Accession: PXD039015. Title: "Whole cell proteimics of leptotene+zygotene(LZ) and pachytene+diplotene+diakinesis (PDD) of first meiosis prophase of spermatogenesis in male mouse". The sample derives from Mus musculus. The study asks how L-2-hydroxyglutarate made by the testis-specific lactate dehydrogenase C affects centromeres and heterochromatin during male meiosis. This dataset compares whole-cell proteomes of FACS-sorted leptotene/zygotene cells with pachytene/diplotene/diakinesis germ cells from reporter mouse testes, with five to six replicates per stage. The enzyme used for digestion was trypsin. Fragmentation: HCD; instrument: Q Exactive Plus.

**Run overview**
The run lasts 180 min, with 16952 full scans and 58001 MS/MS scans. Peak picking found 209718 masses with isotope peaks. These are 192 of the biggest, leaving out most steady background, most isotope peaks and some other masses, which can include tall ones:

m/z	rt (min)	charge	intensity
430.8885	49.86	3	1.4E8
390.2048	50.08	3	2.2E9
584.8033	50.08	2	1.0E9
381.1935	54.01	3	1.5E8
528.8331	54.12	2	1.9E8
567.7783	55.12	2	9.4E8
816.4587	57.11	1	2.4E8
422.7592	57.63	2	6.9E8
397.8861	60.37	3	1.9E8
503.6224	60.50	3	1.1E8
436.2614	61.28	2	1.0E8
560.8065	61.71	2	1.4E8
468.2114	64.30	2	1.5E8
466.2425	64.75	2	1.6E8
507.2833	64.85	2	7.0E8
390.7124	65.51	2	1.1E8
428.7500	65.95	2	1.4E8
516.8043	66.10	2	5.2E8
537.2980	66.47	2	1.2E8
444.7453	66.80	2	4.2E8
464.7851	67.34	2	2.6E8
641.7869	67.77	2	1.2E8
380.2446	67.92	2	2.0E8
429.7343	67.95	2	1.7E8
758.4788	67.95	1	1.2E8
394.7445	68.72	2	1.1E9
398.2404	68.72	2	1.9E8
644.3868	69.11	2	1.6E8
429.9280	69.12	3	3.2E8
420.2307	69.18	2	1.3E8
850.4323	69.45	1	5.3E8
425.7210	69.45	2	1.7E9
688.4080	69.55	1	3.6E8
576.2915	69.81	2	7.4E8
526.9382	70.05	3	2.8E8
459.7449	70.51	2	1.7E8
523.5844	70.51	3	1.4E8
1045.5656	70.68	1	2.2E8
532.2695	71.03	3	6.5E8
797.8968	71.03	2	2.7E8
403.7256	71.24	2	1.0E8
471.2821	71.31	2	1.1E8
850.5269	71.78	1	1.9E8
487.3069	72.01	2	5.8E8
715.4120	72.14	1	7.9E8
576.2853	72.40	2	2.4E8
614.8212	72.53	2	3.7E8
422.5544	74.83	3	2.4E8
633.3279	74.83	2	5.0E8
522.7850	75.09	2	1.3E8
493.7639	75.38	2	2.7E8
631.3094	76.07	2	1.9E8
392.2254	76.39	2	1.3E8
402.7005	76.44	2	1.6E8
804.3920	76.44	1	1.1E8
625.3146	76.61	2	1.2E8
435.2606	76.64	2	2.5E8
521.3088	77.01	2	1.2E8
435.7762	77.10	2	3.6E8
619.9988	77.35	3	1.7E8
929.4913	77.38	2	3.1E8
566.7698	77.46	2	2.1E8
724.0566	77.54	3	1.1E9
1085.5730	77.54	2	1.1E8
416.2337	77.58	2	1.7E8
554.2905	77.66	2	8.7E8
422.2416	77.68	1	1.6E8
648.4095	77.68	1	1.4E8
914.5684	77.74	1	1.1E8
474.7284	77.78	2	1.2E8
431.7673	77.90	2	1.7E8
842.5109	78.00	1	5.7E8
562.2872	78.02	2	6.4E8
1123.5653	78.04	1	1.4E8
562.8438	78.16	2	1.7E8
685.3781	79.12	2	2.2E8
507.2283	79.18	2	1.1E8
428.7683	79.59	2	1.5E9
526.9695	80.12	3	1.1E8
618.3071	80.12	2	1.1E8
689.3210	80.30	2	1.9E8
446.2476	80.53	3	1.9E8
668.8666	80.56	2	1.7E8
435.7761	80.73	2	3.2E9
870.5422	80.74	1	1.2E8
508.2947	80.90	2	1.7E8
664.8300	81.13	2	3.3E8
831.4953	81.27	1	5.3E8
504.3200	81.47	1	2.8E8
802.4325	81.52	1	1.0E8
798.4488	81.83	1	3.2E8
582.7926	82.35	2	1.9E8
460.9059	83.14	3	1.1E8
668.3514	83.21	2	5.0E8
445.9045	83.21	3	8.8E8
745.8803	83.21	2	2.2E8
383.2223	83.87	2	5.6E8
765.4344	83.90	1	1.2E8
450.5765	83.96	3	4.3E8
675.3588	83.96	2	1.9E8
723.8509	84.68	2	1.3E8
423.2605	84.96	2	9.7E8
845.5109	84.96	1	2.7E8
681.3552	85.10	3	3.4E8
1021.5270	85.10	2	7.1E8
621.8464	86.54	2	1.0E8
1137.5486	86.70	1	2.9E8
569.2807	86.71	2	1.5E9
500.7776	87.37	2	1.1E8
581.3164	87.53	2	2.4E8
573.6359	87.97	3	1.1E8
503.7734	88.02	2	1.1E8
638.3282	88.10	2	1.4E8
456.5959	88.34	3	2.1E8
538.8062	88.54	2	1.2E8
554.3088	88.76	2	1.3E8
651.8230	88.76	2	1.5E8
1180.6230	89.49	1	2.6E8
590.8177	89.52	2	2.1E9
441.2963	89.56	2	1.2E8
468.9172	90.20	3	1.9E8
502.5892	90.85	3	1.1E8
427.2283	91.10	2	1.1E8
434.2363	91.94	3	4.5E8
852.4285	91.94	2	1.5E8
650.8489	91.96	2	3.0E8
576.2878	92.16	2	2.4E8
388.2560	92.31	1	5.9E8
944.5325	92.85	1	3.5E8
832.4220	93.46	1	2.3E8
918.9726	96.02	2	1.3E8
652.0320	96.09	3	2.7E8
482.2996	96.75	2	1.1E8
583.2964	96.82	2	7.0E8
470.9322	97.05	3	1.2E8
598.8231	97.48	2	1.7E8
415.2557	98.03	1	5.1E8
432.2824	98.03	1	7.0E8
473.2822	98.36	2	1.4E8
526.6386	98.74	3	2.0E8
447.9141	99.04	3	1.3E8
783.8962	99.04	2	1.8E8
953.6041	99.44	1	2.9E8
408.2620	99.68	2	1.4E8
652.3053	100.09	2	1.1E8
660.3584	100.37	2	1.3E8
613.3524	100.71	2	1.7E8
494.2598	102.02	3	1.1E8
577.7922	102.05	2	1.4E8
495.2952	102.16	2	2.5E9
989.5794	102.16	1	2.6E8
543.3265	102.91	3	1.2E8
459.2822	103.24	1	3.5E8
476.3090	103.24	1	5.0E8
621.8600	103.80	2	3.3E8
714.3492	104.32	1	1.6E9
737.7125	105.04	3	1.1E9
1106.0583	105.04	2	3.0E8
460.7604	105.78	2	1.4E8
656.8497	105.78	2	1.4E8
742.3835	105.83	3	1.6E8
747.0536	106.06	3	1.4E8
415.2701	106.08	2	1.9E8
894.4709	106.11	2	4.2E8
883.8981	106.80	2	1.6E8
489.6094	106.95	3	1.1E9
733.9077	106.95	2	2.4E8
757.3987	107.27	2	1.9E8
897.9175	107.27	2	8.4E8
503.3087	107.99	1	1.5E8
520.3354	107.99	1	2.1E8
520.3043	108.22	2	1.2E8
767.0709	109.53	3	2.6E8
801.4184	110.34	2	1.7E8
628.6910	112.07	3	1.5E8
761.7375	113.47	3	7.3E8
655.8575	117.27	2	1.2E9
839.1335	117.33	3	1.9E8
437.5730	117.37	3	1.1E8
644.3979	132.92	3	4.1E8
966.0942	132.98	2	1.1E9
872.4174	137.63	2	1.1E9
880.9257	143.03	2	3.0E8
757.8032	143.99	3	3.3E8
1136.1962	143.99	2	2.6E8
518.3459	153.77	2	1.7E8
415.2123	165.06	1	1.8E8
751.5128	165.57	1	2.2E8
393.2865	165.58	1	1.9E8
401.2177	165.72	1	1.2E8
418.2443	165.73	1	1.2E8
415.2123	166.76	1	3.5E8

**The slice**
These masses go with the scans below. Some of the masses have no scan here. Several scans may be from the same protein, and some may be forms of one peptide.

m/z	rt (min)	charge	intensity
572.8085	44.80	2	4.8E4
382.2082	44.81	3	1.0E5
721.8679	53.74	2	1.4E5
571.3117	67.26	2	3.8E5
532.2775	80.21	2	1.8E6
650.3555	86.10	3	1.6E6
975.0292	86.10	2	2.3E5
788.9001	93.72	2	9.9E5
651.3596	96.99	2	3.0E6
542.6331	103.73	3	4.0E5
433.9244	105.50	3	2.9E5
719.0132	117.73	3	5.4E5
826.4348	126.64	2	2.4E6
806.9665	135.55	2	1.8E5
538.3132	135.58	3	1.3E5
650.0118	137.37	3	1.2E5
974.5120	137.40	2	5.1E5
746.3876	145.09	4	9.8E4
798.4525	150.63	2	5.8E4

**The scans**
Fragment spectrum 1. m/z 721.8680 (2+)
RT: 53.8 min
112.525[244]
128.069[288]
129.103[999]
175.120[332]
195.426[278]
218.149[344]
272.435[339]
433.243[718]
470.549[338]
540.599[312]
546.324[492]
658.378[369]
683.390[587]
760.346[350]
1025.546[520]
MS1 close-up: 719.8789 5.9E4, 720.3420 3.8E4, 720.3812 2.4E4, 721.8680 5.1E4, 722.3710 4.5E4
Fragment ions: {"218.15": "y2 +AK", "433.24": "y4 +SQ", "546.32": "y5 +L", "683.39": "y6 +H", "1025.55": "y9 +ENV", "760.35": "b7", "129.10": "y1-H2O"}
Potential peptides:
* TSTQENVHLSQAK (confidence 90%)

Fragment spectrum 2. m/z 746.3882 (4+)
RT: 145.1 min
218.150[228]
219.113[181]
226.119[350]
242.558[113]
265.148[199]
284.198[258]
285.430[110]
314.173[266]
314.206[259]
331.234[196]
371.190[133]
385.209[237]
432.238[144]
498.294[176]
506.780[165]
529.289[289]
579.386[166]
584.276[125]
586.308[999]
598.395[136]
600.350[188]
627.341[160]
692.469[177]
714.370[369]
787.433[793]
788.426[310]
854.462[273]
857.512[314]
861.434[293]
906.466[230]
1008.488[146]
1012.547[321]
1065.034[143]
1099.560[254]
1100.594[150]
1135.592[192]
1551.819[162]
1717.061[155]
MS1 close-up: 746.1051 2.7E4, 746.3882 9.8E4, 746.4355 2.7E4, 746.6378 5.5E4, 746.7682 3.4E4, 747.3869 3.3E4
Fragment ions: {"432.24": "y3 +WAR", "529.29": "y4 +P", "265.15": "y4^2+", "586.31": "y5 +G", "714.37": "y6 +Q", "861.43": "y7 +F", "314.17": "b3 +ALE", "385.21": "b4 +A", "498.29": "b5 +L", "627.34": "b6 +E", "854.46": "b8 +QV", "1551.82": "b14", "226.12": "internal PGA", "371.19": "internal LEQ"}
Potential peptides:
* ALEALEQVLEEAVRPGADSAAFQGPWAR at M+1 (confidence 90%)

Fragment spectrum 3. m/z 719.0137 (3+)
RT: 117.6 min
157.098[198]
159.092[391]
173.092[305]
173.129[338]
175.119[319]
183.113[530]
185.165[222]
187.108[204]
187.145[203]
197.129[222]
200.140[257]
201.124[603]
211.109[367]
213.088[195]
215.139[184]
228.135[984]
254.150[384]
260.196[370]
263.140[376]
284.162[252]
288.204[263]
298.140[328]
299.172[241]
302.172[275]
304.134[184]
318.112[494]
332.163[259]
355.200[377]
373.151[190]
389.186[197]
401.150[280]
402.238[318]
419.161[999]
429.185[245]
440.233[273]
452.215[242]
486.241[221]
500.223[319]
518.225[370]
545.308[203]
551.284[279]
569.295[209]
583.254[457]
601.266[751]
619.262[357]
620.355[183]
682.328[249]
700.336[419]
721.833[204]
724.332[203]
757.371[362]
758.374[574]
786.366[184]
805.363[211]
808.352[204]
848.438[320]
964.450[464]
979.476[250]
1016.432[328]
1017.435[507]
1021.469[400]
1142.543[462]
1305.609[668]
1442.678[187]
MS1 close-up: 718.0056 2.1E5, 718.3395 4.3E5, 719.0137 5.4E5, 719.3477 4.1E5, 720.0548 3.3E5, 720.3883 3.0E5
Fragment ions: {"260.20": "y2 +LK", "848.44": "y7", "979.48": "y8 +M", "1142.54": "y9 +Y", "1305.61": "y10 +Y", "1442.68": "y11 +H", "721.83": "y11^2+", "964.45": "y15^2+", "1021.47": "y16^2+ +N", "228.14": "b2 +IN", "299.17": "b3 +A", "211.11": "b2-NH3", "583.25": "b5-NH3", "200.14": "a2", "373.15": "internal AWD", "159.09": "imm(W)"}
Potential peptides:
* INAWDLHYYMTQTEELK (confidence 99%)

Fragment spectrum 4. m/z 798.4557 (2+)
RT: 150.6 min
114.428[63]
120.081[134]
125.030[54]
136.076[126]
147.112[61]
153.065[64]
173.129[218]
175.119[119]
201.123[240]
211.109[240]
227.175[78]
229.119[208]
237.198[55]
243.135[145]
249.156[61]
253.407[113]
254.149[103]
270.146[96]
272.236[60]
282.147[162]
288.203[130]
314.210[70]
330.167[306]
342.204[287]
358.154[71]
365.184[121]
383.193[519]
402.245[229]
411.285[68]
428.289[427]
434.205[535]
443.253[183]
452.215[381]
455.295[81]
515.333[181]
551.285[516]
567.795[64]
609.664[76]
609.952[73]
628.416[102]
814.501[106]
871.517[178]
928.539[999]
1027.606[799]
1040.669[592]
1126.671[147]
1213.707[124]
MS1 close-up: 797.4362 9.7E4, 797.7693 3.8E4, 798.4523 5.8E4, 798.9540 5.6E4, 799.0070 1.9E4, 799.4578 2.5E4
Fragment ions: {"175.12": "y1 +R", "288.20": "y2 +L", "402.25": "y3 +N", "515.33": "y4 +L", "628.42": "y5 +L", "814.50": "y6 +W", "871.52": "y7 +G", "928.54": "y8 +G", "1027.61": "y9 +V", "1126.67": "y10 +V", "1213.71": "y11 +S", "282.15": "b3 +[-17.0265]-QAV", "383.19": "b4 +T", "365.18": "b4-H2O", "452.22": "b5-H2O", "551.29": "b6-H2O", "254.15": "a3", "173.13": "internal VT-CO", "201.12": "internal VT", "227.18": "internal LL"}
Potential peptides:
* [-17.0265]-QAVTSVVGGWLLNLR (confidence 98%)

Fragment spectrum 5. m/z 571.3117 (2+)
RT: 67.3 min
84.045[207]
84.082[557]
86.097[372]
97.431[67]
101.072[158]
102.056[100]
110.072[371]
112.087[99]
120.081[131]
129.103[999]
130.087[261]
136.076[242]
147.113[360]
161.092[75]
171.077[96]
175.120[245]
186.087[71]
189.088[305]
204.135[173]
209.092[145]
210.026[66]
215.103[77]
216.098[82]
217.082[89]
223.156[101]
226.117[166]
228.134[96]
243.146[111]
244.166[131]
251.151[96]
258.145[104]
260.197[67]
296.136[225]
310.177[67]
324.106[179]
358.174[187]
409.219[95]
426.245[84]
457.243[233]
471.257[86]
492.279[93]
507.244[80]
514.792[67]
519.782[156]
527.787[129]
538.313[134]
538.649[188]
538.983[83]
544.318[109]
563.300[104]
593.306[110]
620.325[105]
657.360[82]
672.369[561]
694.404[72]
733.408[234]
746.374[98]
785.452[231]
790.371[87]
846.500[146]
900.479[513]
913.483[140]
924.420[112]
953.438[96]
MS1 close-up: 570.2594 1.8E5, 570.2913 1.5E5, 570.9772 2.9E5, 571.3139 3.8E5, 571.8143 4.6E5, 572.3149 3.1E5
Fragment ions: {"147.11": "y1 +K", "204.14": "y2 +G", "507.24": "y5 +STD", "620.33": "y6 +I", "733.41": "y7 +L", "846.50": "y8 +I", "492.28": "y9^2+ +H", "296.14": "b3 +ASH", "409.22": "b4 +I", "129.10": "y1-H2O", "130.09": "y1-NH3", "84.08": "imm(K-NH3)", "86.10": "imm(L/I)", "110.07": "imm(H)"}
Potential peptides:
* ASHILISTDGK (confidence 90%)

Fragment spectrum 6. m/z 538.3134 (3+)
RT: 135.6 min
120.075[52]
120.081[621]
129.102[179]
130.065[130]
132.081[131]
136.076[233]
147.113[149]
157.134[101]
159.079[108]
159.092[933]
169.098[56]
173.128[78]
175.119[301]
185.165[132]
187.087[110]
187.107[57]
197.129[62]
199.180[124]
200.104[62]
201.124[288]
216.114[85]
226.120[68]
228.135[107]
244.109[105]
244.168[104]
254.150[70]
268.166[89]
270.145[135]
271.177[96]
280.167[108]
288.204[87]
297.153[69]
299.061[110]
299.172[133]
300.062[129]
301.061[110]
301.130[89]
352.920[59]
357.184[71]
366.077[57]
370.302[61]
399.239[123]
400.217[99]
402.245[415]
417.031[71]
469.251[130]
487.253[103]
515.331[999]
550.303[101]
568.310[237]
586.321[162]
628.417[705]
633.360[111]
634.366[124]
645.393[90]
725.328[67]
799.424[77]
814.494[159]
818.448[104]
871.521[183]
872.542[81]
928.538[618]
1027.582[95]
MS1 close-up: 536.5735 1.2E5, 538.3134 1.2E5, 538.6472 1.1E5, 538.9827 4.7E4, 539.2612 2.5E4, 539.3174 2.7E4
Against scan 4, the neutral mass is about 17.02 Da heavier. Shared peaks include that scan's y1, y2, y3, y4, y5, y6, y7 and y8. Moved by the same mass: that scan's b3 to 299.17, b4 to 400.22.
Fragment ions: {"175.12": "y1 +R", "288.20": "y2 +L", "402.25": "y3 +N", "515.33": "y4 +L", "628.42": "y5 +L", "814.49": "y6 +W", "871.52": "y7 +G", "928.54": "y8 +G", "200.10": "b2 +QA", "299.17": "b3 +V", "400.22": "b4 +T", "487.25": "b5 +S", "586.32": "b6 +V", "799.42": "b9 +VGG", "399.24": "y6-NH3^2+", "568.31": "b6-H2O", "271.18": "a3", "169.10": "internal SV-H2O", "173.13": "internal VT-CO", "187.11": "internal SV", "201.12": "internal VT", "216.11": "internal GW-CO", "228.14": "internal LN", "244.11": "internal GW", "301.13": "internal GGW", "159.09": "imm(W)"}
Potential peptides:
* QAVTSVVGGWLLNLR (confidence 99%)

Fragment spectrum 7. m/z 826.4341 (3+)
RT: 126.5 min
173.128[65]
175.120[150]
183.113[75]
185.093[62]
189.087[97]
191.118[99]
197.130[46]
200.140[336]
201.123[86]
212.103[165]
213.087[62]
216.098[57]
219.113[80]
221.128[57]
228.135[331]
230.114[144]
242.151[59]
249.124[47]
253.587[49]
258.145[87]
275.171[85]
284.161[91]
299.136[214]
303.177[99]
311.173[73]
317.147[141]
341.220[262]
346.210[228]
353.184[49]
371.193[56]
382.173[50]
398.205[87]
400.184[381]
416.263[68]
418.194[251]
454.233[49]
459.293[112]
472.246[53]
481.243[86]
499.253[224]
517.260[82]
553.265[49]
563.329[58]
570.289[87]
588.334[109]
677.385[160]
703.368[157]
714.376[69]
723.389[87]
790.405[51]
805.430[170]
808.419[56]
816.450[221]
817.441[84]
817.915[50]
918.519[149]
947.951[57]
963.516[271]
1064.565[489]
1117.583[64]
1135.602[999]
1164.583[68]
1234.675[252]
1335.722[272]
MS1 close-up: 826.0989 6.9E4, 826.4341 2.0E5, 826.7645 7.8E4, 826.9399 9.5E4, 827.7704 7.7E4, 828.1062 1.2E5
Fragment ions: {"175.12": "y1 +R", "303.18": "y2 +Q", "416.26": "y3 +L", "563.33": "y4 +F", "677.39": "y5 +N", "805.43": "y6 +Q", "918.52": "y7 +L", "1164.58": "y9 +DM", "947.95": "y17^2+", "228.14": "b2 +NL", "341.22": "b3 +I", "714.38": "b14^2+", "200.14": "a2", "212.10": "internal PGG", "258.15": "internal GSL", "299.14": "internal PGGS"}
Potential peptides:
* NLILKPGGSLDGM[+15.9949]DMLQNFLQR at M+1 (confidence 90%)
* NLILKPGGSLDGMDM[+15.9949]LQNFLQR at M+1 (confidence 5%)
These differ only in where the modification sits.

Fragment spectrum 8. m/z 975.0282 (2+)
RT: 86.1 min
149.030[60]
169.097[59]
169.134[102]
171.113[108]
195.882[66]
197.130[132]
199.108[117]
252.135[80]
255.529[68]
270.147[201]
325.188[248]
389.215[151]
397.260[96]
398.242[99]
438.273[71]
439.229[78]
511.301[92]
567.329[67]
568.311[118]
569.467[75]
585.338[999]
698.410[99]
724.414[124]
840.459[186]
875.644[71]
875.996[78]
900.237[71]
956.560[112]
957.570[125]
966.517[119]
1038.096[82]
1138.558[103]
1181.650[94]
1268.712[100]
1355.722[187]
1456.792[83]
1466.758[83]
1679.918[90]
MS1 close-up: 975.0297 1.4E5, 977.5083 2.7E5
Fragment ions: {"397.26": "y3 +HIK", "511.30": "y4 +N", "724.41": "y6 +NV", "1181.65": "y11", "1268.71": "y12 +S", "1355.72": "y13 +S", "1679.92": "y16 +PVQ", "840.46": "y16^2+", "199.11": "b2 +TP", "270.15": "b3 +A", "1466.76": "y14-NH3", "252.14": "b3-H2O", "171.11": "a2", "966.52": "parent-NH3^2+", "325.19": "internal PVQ"}
Potential peptides:
* TPAPVQSSSASVLNVNHIK (confidence 90%)

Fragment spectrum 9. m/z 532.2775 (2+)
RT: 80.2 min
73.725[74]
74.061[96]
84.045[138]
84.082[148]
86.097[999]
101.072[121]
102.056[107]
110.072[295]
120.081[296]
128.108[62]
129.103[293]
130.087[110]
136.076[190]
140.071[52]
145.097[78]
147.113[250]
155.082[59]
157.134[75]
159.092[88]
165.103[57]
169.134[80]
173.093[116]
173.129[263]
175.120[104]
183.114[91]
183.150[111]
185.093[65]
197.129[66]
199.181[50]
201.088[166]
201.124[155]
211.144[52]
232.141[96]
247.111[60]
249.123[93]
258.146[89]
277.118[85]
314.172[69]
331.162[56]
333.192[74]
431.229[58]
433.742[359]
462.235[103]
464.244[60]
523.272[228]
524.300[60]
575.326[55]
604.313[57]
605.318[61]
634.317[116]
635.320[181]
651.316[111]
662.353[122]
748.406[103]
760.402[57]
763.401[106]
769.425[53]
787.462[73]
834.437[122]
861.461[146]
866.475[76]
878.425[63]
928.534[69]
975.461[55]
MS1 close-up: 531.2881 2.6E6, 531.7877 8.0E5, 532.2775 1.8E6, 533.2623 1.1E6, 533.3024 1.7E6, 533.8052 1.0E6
Fragment ions: {"147.11": "y1 +K", "462.24": "y3 +WE", "575.33": "y4 +L", "662.35": "y5 +S", "763.40": "y6 +T", "834.44": "y7 +A", "129.10": "y1-H2O", "130.09": "y1-NH3", "258.15": "y2-H2O", "101.07": "a1", "523.27": "parent-H2O^2+", "74.06": "imm(T)", "84.05": "imm(E-H2O)", "84.08": "imm(K-NH3)", "86.10": "imm(L/I)", "102.06": "imm(E)", "159.09": "imm(W)"}
Potential peptides:
* QTATSLWEK (confidence 99%)

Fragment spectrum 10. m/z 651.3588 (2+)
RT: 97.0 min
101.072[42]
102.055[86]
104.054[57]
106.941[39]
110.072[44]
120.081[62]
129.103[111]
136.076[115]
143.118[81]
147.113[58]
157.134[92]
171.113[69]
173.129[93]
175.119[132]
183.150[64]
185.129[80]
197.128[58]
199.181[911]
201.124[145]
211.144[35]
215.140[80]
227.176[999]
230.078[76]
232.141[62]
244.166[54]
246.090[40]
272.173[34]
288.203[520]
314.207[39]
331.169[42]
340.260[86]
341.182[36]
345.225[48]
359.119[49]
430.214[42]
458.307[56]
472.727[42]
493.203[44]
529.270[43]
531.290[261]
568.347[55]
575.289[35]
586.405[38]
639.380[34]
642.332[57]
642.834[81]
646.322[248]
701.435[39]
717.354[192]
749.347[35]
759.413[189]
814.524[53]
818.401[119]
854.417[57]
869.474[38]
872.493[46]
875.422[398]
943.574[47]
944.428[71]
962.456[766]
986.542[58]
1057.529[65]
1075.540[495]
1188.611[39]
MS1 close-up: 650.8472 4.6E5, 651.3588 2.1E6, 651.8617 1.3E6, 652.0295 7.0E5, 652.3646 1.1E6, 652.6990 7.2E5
Fragment ions: {"175.12": "y1 +R", "288.20": "y2 +L", "531.29": "y5 +GAD", "646.32": "y6 +D", "717.35": "y7 +A", "818.40": "y8 +T", "875.42": "y9 +G", "962.46": "y10 +S", "1075.54": "y11 +L", "227.18": "b2 +LL", "340.26": "b3 +L", "472.73": "y10-H2O^2+", "1057.53": "y11-H2O", "529.27": "y11-H2O^2+", "199.18": "a2", "173.13": "internal LS-CO", "201.12": "internal LS", "314.21": "internal LLS", "359.12": "internal DGAD"}
Potential peptides:
* LLLSGTADGADLR (confidence 99%)

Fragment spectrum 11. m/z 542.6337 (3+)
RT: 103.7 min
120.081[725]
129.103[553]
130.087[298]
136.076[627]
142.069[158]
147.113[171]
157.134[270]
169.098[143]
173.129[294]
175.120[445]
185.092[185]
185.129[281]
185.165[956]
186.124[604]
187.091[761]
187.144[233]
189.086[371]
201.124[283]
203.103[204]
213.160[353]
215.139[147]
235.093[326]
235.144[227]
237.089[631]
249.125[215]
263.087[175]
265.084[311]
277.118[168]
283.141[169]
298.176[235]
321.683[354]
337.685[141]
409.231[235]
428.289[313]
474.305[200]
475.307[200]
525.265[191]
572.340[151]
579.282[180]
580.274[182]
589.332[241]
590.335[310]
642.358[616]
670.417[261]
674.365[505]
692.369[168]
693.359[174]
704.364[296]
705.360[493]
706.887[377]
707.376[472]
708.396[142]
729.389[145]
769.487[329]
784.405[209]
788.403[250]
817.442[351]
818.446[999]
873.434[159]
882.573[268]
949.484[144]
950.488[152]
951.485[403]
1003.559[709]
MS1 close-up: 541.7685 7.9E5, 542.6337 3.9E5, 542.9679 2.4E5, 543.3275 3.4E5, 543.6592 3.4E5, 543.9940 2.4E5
Fragment ions: {"175.12": "y1 +R", "642.36": "y5", "321.68": "y5^2+", "729.39": "y6 +S", "706.89": "y11^2+", "784.41": "b6", "186.12": "a2"}
Potential peptides:
* NVLRWDLSPEQIR (confidence 90%)

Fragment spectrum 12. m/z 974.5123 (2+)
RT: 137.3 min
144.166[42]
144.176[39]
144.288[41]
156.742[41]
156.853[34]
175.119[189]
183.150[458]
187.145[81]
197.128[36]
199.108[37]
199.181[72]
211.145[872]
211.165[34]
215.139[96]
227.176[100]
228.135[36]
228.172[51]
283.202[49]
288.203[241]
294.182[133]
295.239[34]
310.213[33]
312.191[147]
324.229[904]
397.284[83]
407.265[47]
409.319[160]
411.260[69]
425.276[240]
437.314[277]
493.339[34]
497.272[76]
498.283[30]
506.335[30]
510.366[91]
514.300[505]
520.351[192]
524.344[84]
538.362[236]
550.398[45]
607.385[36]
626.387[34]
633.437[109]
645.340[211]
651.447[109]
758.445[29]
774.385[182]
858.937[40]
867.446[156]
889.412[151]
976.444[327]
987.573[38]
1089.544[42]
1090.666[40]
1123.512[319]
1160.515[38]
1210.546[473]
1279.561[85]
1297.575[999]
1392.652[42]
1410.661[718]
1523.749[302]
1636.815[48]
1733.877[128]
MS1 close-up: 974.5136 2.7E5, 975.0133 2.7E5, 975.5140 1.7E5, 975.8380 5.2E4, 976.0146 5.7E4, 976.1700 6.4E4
Fragment ions: {"175.12": "y1 +R", "288.20": "y2 +I", "514.30": "y4 +PE", "645.34": "y5 +M", "774.39": "y6 +E", "889.41": "y7 +D", "976.44": "y8 +S", "1123.51": "y9 +F", "1210.55": "y10 +S", "1297.58": "y11 +S", "1410.66": "y12 +L", "1523.75": "y13 +L", "1636.82": "y14 +L", "1733.88": "y15 +P", "867.45": "y15^2+", "215.14": "b2 +LT", "312.19": "b3 +P", "425.28": "b4 +L", "538.36": "b5 +L", "651.45": "b6 +L", "497.27": "y4-NH3", "1279.56": "y11-H2O", "1392.65": "y12-H2O", "858.94": "y15-NH3^2+", "197.13": "b2-H2O", "294.18": "b3-H2O", "407.27": "b4-H2O", "520.35": "b5-H2O", "633.44": "b6-H2O", "187.15": "a2", "397.28": "a4", "510.37": "a5", "183.15": "internal PL-CO", "199.11": "internal TP", "199.18": "internal LL-CO", "211.15": "internal PL", "227.18": "internal LL", "324.23": "internal PLL", "437.31": "internal PLLL", "524.34": "internal PLLLS"}
Potential peptides:
* LTPLLLSSFSDEMPEIR (confidence 99%)

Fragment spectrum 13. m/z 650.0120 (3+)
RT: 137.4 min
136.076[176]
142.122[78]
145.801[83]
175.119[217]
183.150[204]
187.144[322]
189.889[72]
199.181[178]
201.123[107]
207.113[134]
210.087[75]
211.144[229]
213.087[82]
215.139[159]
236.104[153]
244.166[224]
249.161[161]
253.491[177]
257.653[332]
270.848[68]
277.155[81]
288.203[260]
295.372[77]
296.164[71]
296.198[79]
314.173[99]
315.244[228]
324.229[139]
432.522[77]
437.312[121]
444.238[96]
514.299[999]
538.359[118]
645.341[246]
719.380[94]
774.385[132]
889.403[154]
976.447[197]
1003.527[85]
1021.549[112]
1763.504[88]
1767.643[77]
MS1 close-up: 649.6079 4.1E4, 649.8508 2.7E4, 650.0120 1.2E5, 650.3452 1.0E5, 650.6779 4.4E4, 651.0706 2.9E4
The same neutral mass as scan 12, at another charge and at about the same time. The peaks in common include scan 12's b5, y1, y2, y4, y5, y6, y7 and y8.
Fragment ions: {"175.12": "y1 +R", "288.20": "y2 +I", "514.30": "y4 +PE", "257.65": "y4^2+", "645.34": "y5 +M", "774.39": "y6 +E", "889.40": "y7 +D", "976.45": "y8 +S", "215.14": "b2 +LT", "538.36": "b5 +PLL", "314.17": "y5-H2O^2+", "187.14": "a2", "183.15": "internal PL-CO", "201.12": "internal LS", "211.14": "internal PL", "324.23": "internal PLL", "437.31": "internal PLLL"}
Potential peptides:
* LTPLLLSSFSDEMPEIR (confidence 99%)

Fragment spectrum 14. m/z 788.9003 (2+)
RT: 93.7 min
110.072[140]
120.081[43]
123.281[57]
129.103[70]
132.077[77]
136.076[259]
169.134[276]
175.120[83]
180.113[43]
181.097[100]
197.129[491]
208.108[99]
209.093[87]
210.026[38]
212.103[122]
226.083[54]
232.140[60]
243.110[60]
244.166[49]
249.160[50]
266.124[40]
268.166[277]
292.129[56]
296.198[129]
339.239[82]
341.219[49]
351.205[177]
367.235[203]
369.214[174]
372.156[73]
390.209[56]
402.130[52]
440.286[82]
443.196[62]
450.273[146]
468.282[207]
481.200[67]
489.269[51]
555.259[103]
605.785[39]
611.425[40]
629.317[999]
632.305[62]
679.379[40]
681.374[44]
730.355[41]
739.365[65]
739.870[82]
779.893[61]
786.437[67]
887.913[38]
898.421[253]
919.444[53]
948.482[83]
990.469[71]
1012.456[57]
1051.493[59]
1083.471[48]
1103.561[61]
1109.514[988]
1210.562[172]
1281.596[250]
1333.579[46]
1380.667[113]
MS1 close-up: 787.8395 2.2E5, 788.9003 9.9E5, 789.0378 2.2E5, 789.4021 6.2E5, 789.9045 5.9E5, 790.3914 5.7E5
Fragment ions: {"175.12": "y1 +R", "232.14": "y2 +G", "629.32": "y5 +PWN", "898.42": "y8 +PGD", "1012.46": "y9 +N", "1109.51": "y10 +P", "555.26": "y10^2+", "1210.56": "y11 +T", "605.79": "y11^2+", "1281.60": "y12 +A", "1380.67": "y13 +V", "739.37": "y14^2+ +P", "197.13": "b2 +VP", "296.20": "b3 +V", "367.24": "b4 +A", "468.28": "b5 +T", "679.38": "b7 +PN", "948.48": "b10 +PGD", "730.36": "y14-H2O^2+", "450.27": "b5-H2O", "169.13": "a2", "339.24": "a4", "440.29": "a5", "779.89": "parent-H2O^2+", "212.10": "internal PN", "268.17": "internal PVA", "369.21": "internal PVAT", "739.87": "y14^2+ 13C"}
Potential peptides:
* VPVATPNPGDPWNGR (confidence 99%)

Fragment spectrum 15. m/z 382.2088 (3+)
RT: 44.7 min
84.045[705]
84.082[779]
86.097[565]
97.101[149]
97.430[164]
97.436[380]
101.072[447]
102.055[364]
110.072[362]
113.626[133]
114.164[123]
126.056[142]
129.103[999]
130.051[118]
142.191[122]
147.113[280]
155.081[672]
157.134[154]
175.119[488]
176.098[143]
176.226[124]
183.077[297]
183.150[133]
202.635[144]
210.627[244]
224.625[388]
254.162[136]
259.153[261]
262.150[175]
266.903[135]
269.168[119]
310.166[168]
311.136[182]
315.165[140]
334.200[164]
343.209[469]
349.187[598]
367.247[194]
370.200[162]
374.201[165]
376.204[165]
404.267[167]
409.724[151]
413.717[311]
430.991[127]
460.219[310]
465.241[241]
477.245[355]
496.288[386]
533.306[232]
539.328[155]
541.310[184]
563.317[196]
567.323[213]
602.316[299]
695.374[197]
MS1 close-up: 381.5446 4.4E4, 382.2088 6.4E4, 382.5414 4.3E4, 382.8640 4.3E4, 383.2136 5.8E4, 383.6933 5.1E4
Fragment ions: {"175.12": "y1 +R", "262.15": "y2 +S", "349.19": "y3 +S", "477.25": "y4 +Q", "254.16": "b2 +RP", "367.25": "b3 +L", "496.29": "b4 +E", "567.32": "b5 +A", "460.22": "y4-NH3", "539.33": "a5", "376.20": "parent-H2O^3+", "84.05": "imm(E-H2O)", "86.10": "imm(L/I)", "101.07": "imm(Q)", "102.06": "imm(E)"}
Potential peptides:
* RPLEATQSSR (confidence 99%)

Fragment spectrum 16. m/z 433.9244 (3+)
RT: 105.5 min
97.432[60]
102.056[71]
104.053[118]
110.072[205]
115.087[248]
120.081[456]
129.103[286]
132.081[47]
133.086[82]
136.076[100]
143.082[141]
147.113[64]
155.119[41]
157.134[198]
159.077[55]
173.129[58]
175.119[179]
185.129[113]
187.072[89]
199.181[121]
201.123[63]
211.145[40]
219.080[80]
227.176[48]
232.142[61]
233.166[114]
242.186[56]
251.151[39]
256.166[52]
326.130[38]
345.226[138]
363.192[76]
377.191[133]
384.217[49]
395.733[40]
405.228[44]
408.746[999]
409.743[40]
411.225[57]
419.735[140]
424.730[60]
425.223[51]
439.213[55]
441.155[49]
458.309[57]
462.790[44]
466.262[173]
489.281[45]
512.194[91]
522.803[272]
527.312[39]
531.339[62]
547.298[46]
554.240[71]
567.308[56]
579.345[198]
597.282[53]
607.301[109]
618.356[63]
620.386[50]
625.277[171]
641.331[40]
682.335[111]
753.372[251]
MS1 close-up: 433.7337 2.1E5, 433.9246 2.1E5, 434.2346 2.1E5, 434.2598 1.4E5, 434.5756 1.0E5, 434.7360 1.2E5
Fragment ions: {"175.12": "y1 +R", "408.75": "y7^2+", "466.26": "y8^2+ +D", "522.80": "y9^2+ +L", "579.35": "y10^2+ +L", "143.08": "b2 +AA", "256.17": "b3 +L", "115.09": "a2", "120.08": "imm(F)"}
Potential peptides:
* AALLDPFAAVRR (confidence 90%)

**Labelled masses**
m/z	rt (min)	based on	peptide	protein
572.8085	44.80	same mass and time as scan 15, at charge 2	RPLEATQSSR	Cbl
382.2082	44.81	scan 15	RPLEATQSSR	Cbl
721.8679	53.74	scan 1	TSTQENVHLSQAK	Mboat2
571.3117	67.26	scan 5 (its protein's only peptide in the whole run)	ASHILISTDGK	Strada (rests on one peptide)
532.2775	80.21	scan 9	QTATSLWEK	Dnaaf5
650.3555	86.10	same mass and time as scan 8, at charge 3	TPAPVQSSSASVLNVNHIK	Ankrd17
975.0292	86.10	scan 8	TPAPVQSSSASVLNVNHIK	Ankrd17
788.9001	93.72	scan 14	VPVATPNPGDPWNGR	Cbl
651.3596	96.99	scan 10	LLLSGTADGADLR	Ankrd17
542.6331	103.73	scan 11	NVLRWDLSPEQIR	Nln
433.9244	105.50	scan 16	AALLDPFAAVRR	Dnaaf5
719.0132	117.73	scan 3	INAWDLHYYMTQTEELK	Nln
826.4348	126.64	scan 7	NLILKPGGSLDGM[+15.9949]DMLQNFLQR at M+1 (site uncertain)	Nln
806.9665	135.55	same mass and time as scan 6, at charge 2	QAVTSVVGGWLLNLR	Dnaaf5
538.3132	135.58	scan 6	QAVTSVVGGWLLNLR	Dnaaf5
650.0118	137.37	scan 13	LTPLLLSSFSDEMPEIR	Dnaaf5
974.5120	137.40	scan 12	LTPLLLSSFSDEMPEIR	Dnaaf5
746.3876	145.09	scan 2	ALEALEQVLEEAVRPGADSAAFQGPWAR at M+1	Dnaaf5
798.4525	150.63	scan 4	[-17.0265]-QAVTSVVGGWLLNLR	Dnaaf5

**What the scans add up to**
- Scans 2, 4, 6, 9, 12, 13 and 16: 5 peptides of Dynein axonemal assembly factor 5 (Dnaaf5, B9EJR8). These scans cover residues 46-73, 171-182, 261-275 and 284-309 of its 853 residues.
- Scans 3, 7 and 11: 3 peptides of Neurolysin, mitochondrial (Nln, Q91YP2). These scans cover residues 46-58, 356-372 and 667-688 of its 704 residues.
- Scans 8 and 10: 2 peptides of Ankyrin repeat domain-containing protein 17 (Ankrd17, Q99NH0). These scans cover residues 149-161 and 2186-2204 of its 2603 residues.
- Scans 14 and 15: 2 peptides of E3 ubiquitin-protein ligase CBL (Cbl, P22682). These scans cover residues 596-610 and 715-724 of its 913 residues.